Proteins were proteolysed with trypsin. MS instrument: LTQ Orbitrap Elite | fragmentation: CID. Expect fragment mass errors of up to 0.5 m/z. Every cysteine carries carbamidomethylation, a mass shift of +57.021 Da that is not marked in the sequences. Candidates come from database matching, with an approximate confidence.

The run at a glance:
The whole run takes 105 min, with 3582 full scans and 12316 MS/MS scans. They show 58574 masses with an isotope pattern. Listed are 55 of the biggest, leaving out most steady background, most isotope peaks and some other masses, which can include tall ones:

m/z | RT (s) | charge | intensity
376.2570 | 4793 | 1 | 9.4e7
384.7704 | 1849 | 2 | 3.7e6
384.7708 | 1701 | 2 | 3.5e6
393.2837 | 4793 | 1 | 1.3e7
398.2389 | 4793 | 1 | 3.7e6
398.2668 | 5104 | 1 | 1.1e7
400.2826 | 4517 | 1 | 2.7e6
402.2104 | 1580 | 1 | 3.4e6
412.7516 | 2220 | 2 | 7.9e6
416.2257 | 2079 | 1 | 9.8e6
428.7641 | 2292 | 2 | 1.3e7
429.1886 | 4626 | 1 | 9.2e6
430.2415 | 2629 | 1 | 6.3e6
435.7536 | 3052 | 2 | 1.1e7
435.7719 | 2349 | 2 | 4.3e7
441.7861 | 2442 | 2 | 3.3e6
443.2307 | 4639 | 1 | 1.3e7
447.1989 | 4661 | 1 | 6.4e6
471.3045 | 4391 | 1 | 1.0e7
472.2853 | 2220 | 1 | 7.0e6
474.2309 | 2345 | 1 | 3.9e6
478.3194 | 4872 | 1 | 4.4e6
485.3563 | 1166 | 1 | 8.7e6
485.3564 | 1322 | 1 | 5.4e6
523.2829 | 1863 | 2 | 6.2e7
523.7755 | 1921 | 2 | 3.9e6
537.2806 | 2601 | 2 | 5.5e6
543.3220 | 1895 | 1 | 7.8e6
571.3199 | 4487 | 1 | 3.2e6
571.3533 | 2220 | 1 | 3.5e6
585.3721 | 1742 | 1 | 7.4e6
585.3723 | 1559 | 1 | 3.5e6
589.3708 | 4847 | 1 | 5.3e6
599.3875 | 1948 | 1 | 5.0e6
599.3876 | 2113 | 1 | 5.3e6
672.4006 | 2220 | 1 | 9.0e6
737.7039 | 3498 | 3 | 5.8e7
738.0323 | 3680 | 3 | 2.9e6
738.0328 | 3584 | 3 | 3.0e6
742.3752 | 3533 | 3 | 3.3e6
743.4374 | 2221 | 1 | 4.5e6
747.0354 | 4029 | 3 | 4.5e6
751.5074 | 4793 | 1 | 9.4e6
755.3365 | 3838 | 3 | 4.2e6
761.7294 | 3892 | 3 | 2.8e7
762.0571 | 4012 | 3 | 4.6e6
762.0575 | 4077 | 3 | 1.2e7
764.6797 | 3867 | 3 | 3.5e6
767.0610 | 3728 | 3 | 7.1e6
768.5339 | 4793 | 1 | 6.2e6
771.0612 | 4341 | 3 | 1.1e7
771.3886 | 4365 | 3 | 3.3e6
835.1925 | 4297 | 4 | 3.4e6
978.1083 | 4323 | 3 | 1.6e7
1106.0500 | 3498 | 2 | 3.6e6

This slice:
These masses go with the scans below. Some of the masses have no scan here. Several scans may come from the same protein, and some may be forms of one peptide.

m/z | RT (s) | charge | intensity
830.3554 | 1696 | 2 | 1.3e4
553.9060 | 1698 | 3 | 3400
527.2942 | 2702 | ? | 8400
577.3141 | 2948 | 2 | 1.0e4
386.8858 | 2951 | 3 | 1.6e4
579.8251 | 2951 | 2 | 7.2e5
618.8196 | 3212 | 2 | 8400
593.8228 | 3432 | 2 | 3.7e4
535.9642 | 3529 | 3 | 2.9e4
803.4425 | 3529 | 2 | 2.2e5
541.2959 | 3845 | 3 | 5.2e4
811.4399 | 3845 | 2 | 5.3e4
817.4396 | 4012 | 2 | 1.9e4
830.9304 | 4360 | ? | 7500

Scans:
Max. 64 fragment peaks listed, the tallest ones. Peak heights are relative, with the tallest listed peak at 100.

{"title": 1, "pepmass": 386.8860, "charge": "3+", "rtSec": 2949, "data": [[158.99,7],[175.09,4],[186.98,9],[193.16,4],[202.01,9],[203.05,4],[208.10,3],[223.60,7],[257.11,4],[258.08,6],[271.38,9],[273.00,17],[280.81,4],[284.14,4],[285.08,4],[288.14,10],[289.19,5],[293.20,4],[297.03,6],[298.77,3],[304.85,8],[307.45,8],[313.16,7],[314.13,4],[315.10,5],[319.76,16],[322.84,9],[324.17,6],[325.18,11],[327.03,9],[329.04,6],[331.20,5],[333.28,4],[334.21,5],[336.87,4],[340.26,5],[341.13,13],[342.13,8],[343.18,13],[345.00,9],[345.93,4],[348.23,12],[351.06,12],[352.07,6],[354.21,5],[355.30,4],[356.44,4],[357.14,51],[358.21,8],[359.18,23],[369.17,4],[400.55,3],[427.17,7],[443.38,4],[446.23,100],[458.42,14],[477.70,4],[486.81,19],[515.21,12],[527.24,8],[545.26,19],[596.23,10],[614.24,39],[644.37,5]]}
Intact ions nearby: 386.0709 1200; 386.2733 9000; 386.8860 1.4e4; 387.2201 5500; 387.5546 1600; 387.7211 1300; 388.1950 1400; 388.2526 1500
Explained peaks: 158.99 [a2]; 175.09 [y1]; 186.98 [b2]; 273.00 [y5 2+]; 288.14 [y2]; 322.84 [y6 2+]; 341.13 [y3-H2O]; 348.23 [b7-H2O 2+]; 357.14 [b7 2+]; 359.18 [y3]; 369.17 [b4-H2O]; 446.23 [y4]; 486.81 [y9 2+]; 515.21 [b5]; 545.26 [y5]; 596.23 [b6-H2O]; 614.24 [b6]; 644.37 [y6]
Peptide candidates:
  DASIQVVSAIR, 0.99

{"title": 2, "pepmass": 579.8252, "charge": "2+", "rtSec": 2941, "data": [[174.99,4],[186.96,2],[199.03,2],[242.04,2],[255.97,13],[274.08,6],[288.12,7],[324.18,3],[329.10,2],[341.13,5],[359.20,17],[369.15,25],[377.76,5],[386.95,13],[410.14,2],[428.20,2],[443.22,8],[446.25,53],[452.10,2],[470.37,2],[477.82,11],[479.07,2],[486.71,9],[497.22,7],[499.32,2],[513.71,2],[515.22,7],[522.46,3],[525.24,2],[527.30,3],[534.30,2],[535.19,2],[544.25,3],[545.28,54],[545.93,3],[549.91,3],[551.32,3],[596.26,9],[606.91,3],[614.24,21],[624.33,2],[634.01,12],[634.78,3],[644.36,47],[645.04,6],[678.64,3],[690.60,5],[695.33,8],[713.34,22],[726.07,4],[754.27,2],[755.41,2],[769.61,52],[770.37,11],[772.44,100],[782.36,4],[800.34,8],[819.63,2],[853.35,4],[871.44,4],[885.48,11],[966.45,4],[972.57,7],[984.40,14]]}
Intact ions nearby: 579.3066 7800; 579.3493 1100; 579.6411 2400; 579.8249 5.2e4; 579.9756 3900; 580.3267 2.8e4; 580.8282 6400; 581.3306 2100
The same neutral mass as scan 1, at another charge and at about the same time. Recurring here: that scan's b6, y1, y2, y3, y4, y5, y6 and y9 2+.
Explained peaks: 174.99 [y1]; 255.97 [b3-H2O]; 274.08 [b3]; 288.12 [y2]; 341.13 [y3-H2O]; 359.20 [y3]; 369.15 [b4-H2O]; 386.95 [y7 2+ or b4]; 428.20 [y4-H2O]; 443.22 [y8 2+]; 446.25 [y4]; 477.82 [y9-H2O 2+]; 486.71 [y9 2+]; 497.22 [b5-H2O]; 515.22 [b5]; 522.46 [y10 2+]; 527.30 [y5-H2O]; 545.28 [y5]; 596.26 [b6-H2O]; 614.24 [b6]; 644.36 [y6]; 695.33 [b7-H2O]; 713.34 [b7]; 755.41 [y7-NH3]; 772.44 [y7]; 782.36 [b8-H2O]; 800.34 [b8]; 853.35 [b9-H2O]; 871.44 [b9]; 885.48 [y8]; 966.45 [b10-H2O]; 972.57 [y9]; 984.40 [b10]
Peptide candidates:
  DASIQVVSAIR, 0.99

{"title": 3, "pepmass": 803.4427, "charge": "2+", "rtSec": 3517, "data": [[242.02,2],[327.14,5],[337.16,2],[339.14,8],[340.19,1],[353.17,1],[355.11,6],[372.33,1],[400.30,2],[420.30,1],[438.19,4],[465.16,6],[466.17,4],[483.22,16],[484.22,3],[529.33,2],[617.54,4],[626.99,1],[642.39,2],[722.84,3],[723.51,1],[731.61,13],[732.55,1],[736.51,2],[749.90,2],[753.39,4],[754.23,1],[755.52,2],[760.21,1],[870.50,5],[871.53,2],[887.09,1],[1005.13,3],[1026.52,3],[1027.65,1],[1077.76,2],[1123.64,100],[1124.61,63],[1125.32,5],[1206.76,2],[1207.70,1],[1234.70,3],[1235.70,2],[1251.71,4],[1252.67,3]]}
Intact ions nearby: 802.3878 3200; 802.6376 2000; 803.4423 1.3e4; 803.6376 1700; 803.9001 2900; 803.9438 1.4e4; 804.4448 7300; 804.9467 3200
Explained peaks: 327.14 [a4]; 337.16 [b4-H2O]; 355.11 [b4]; 400.30 [y4]; 465.16 [b5-H2O]; 483.22 [b5]; 484.22 [b5 isotope]; 529.33 [y5]; 642.39 [y6]; 731.61 [y14 2+]; 736.51 [b8]; 870.50 [y8]; 871.53 [y8 isotope]; 1026.52 [y10]; 1027.65 [y10 isotope]; 1123.64 [y11]; 1124.61 [y11 isotope]; 1234.70 [y12-NH3]; 1251.71 [y12]; 1252.67 [y12 isotope]
Peptide candidates:
  SGPLQPGVDIIEGPVK, 0.99

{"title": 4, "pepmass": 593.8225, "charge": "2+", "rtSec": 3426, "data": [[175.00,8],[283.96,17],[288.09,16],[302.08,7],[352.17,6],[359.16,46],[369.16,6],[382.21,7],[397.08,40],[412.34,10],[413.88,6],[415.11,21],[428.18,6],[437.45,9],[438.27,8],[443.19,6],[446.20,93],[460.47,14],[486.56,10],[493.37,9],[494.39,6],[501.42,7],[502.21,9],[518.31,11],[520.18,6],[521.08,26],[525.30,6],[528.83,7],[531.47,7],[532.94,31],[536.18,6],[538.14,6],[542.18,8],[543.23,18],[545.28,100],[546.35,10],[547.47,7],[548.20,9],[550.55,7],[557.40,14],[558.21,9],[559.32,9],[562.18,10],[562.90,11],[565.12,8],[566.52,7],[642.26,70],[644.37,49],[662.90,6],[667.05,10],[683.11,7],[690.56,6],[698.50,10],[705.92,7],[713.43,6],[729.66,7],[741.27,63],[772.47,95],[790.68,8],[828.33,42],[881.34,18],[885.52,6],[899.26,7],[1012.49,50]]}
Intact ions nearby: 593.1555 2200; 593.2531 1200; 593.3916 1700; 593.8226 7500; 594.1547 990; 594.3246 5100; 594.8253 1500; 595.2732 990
Against scan 1, this peptide measures about 27.99 Da heavier. The peaks in common include scan 1's y1, y2, y3, y4, y5 and y6. Moved by the same mass: scan 1's b5 to 543.23, b6 to 642.26.
Explained peaks: 175.00 [y1]; 283.96 [b3-H2O]; 288.09 [y2]; 302.08 [b3]; 359.16 [y3]; 397.08 [b4-H2O]; 415.11 [b4]; 428.18 [y4-H2O]; 443.19 [y8 2+]; 446.20 [y4]; 525.30 [b5-H2O]; 543.23 [b5]; 545.28 [y5]; 546.35 [y5 isotope]; 642.26 [b6]; 644.37 [y6]; 741.27 [b7]; 772.47 [y7]; 828.33 [b8]; 881.34 [b9-H2O]; 885.52 [y8]; 899.26 [b9]; 1012.49 [b10]
Peptide candidates:
  [+27.9949]-DASIQVVSAIR, 0.90

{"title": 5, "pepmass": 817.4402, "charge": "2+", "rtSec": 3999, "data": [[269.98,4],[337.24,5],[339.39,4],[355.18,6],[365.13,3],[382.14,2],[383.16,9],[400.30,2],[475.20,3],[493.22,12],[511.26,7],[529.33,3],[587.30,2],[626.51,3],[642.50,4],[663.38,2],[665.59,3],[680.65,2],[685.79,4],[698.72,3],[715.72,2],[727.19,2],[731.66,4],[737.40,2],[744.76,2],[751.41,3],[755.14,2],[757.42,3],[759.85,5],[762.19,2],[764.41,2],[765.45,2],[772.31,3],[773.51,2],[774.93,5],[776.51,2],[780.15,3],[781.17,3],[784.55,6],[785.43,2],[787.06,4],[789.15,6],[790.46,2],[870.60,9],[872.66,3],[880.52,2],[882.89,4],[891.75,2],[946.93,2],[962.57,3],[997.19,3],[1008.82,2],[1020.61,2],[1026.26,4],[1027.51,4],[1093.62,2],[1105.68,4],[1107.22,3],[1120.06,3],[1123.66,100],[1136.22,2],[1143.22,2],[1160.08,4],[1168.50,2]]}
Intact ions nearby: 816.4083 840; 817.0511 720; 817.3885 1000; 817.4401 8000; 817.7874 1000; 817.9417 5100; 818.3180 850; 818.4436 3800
Compared with scan 3, the neutral mass is about 28.00 Da heavier. Recurring here: that scan's y4, y5, y6, y8 and y11. Shifted by that mass: that scan's b4 to 383.16, b8 to 764.41.
Explained peaks: 269.98 [b3]; 355.18 [a4]; 365.13 [b4-H2O]; 383.16 [b4]; 400.30 [y4]; 493.22 [b5-H2O]; 529.33 [y5]; 642.50 [y6]; 737.40 [y7-H2O]; 764.41 [b8]; 870.60 [y8]; 1123.66 [y11]
Peptide candidates:
  [+27.9949]-SGPLQPGVDIIEGPVK, 0.85

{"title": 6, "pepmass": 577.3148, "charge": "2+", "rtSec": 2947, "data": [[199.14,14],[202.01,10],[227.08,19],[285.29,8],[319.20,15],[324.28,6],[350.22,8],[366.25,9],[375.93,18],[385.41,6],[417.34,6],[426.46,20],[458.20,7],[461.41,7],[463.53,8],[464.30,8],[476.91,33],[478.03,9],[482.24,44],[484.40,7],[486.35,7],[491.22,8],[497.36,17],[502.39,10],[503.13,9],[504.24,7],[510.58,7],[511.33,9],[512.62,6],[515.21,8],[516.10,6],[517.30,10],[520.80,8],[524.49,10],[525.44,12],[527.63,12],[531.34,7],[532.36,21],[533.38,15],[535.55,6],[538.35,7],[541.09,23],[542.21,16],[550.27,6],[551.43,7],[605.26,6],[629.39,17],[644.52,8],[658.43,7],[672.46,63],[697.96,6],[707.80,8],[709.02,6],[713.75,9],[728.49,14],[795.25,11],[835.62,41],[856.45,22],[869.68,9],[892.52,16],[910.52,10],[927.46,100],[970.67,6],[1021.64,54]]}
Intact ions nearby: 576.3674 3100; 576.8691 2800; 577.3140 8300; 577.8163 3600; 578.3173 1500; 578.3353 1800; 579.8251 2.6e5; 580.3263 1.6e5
Explained peaks: 199.14 [a2]; 227.08 [b2]; 319.20 [y3]; 426.46 [b4]; 482.24 [y4]; 520.80 [y9 2+]; 525.44 [b5]; 629.39 [y5]; 672.46 [b6]; 728.49 [y6]; 835.62 [b7]; 856.45 [y7]; 892.52 [b8]; 910.52 [y8-NH3]; 927.46 [y8]; 1021.64 [b9]
Peptide candidates:
  ILAKVFYGEN, 0.99

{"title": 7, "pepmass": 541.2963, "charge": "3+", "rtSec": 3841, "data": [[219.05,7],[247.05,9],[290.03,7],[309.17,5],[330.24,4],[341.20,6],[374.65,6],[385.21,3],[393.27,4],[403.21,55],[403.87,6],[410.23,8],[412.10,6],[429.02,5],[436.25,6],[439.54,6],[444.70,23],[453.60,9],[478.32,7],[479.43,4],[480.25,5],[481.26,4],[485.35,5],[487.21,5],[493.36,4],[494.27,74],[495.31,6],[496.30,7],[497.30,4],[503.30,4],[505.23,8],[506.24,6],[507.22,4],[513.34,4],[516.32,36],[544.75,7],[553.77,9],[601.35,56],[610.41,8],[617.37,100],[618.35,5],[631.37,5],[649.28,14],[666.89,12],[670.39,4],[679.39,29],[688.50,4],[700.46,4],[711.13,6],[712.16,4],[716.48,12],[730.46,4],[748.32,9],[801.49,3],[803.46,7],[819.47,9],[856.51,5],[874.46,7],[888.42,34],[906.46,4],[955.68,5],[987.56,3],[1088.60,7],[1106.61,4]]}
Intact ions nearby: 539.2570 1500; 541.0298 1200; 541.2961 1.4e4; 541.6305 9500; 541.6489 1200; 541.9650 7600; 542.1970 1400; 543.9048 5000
Explained peaks: 219.05 [a2]; 247.05 [b2]; 290.03 [y2]; 309.17 [y5 2+]; 374.65 [b7 2+]; 385.21 [y3-H2O]; 403.21 [y3]; 410.23 [b8 2+]; 444.70 [b9-H2O 2+]; 453.60 [b9 2+]; 487.21 [y9 2+]; 494.27 [b10-H2O 2+]; 503.30 [b10 2+]; 516.32 [y4]; 553.77 [b11 2+]; 601.35 [b12-H2O 2+]; 610.41 [b12 2+]; 617.37 [y5]; 618.35 [y5 isotope]; 649.28 [b6]; 666.89 [b13 2+]; 679.39 [y13-H2O 2+]; 688.50 [y13 2+]; 716.48 [y6]; 748.32 [b7]; 803.46 [y7]; 819.47 [b8]; 856.51 [y8-H2O]; 874.46 [y8]; 888.42 [b9-H2O]; 906.46 [b9]; 1106.61 [b11]
Peptide candidates:
  FVDSTVVASVTIIDR, 0.99

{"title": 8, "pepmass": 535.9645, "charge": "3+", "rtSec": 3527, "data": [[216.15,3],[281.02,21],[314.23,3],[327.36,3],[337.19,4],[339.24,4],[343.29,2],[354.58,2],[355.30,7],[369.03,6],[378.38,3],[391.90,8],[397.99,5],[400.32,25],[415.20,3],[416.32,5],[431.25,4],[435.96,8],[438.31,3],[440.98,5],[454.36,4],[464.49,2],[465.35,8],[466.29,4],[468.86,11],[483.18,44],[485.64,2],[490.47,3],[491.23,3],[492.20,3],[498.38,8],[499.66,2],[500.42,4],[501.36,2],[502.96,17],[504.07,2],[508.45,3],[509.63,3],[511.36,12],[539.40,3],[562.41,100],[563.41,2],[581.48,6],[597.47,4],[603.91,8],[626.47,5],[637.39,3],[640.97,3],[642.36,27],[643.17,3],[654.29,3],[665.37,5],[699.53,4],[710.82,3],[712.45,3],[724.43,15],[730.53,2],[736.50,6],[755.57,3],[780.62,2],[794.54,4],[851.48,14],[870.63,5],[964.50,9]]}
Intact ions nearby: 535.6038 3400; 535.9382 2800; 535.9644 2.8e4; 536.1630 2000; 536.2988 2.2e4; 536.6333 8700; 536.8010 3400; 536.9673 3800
Same neutral mass as scan 3, at another charge and at about the same time. Recurring here: scan 3's b4, b8, y4, y6 and y8.
Explained peaks: 343.29 [y3]; 355.30 [b4]; 400.32 [y4]; 435.96 [y8 2+]; 483.18 [b5 or b10 2+]; 511.36 [y5-H2O]; 562.41 [y11 2+]; 626.47 [y12 2+]; 637.39 [b7]; 642.36 [y6]; 643.17 [y6 isotope]; 736.50 [b8]; 755.57 [y7]; 851.48 [b9]; 870.63 [y8]; 964.50 [b10]
Peptide candidates:
  SGPLQPGVDIIEGPVK, 0.99

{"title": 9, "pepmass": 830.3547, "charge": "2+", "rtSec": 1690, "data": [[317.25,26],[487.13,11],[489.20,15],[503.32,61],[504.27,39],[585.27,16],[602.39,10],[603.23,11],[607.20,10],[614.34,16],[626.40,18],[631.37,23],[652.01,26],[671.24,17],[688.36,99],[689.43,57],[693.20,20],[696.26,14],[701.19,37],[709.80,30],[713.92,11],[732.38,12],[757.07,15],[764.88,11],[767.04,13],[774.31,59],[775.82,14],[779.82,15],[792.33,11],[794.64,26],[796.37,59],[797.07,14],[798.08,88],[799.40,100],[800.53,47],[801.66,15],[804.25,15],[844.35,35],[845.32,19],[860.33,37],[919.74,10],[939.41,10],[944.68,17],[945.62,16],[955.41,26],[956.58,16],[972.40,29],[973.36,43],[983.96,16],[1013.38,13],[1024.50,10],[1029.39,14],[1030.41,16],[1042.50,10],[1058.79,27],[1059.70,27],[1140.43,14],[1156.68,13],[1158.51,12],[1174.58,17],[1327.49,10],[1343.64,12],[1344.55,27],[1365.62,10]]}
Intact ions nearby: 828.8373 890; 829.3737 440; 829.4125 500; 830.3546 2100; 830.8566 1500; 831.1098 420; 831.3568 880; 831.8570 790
Explained peaks: 317.25 [y3]; 487.13 [b4]; 503.32 [y5]; 614.34 [y6-NH3]; 631.37 [y6]; 652.01 [y12 2+]; 688.36 [y7]; 689.43 [y7 isotope]; 709.80 [y13 2+]; 774.31 [y14 2+]; 799.40 [y8-NH3]; 800.53 [y8-NH3 isotope]; 844.35 [b7]; 845.32 [b7 isotope]; 955.41 [b8-NH3]; 956.58 [b8-NH3 isotope]; 972.40 [b8]; 1029.39 [b9]; 1140.43 [b10-NH3]; 1343.64 [b12]
Peptide candidates:
  [+42.0106]-AEDEDNQQGQGEGLK, 0.99

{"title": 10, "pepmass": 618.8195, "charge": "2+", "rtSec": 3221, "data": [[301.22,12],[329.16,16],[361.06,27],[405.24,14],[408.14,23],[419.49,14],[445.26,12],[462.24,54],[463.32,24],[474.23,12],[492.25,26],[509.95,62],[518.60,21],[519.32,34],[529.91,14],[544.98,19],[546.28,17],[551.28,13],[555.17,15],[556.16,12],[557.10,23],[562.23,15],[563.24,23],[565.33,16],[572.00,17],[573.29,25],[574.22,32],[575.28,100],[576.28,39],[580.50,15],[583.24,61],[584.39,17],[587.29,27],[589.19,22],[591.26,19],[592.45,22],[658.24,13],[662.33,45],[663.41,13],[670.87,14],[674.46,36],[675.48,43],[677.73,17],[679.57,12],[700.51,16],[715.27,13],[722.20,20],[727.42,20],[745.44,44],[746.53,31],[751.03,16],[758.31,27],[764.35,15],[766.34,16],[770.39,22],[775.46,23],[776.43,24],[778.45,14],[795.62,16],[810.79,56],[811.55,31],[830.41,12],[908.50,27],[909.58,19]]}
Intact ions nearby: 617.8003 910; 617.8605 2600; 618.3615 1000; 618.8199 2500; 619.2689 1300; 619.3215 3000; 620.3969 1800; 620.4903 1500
Explained peaks: 301.22 [a3]; 329.16 [b3]; 361.06 [y2]; 445.26 [y3-NH3]; 462.24 [y3]; 474.23 [b4-H2O]; 492.25 [b4]; 563.24 [b5]; 575.28 [y4]; 576.28 [y4 isotope]; 583.24 [y9 2+]; 662.33 [b6]; 663.41 [b6 isotope]; 674.46 [y5]; 727.42 [y6-H2O]; 745.44 [y6]; 775.46 [b7]; 908.50 [y7]; 909.58 [y7 isotope]
Peptide candidates:
  AEQYAVITWR, 0.99

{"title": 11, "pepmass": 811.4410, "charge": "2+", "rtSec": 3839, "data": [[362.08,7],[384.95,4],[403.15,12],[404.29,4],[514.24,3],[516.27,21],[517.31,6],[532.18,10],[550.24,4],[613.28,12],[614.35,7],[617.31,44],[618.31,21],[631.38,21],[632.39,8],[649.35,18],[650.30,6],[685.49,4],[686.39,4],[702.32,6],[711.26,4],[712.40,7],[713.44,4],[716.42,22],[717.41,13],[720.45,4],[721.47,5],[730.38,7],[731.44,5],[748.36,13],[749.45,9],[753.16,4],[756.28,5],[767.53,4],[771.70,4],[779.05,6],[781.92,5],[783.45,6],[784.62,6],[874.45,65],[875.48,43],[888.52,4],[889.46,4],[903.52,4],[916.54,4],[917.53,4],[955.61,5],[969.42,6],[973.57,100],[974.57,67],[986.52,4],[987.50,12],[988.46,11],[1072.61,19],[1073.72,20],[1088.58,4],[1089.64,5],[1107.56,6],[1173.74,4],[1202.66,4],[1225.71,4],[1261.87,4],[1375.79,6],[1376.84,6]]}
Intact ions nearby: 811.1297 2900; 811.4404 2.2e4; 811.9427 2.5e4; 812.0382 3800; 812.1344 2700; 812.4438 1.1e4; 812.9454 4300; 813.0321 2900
Same neutral mass as scan 7, at another charge and at about the same time. Recurring here: scan 7's b6, b7, y3, y4, y5, y6 and y8.
Explained peaks: 362.08 [b3]; 403.15 [y3]; 404.29 [y3 isotope]; 516.27 [y4]; 517.31 [y4 isotope]; 532.18 [b5-H2O]; 550.24 [b5]; 617.31 [y5]; 618.31 [y5 isotope]; 649.35 [b6]; 650.30 [b6 isotope]; 716.42 [y6]; 717.41 [y6 isotope]; 730.38 [b7-H2O]; 748.36 [b7]; 874.45 [y8]; 875.48 [y8 isotope]; 888.52 [b9-H2O]; 955.61 [y9-H2O]; 973.57 [y9]; 974.57 [y9 isotope]; 987.50 [b10-H2O]; 1072.61 [y10]; 1088.58 [b11-H2O]; 1173.74 [y11]; 1375.79 [y13]
Peptide candidates:
  FVDSTVVASVTIIDR, 0.99

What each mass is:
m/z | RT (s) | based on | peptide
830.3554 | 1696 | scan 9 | [+42.0106]-AEDEDNQQGQGEGLK
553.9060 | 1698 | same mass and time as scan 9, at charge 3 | [+42.0106]-AEDEDNQQGQGEGLK
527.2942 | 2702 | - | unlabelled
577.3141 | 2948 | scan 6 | ILAKVFYGEN
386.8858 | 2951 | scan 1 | DASIQVVSAIR
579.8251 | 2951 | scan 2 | DASIQVVSAIR
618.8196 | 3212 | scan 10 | AEQYAVITWR
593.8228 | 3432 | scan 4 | [+27.9949]-DASIQVVSAIR
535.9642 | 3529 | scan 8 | SGPLQPGVDIIEGPVK
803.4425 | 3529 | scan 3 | SGPLQPGVDIIEGPVK
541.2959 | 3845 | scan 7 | FVDSTVVASVTIIDR
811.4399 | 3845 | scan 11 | FVDSTVVASVTIIDR
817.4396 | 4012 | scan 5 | [+27.9949]-SGPLQPGVDIIEGPVK
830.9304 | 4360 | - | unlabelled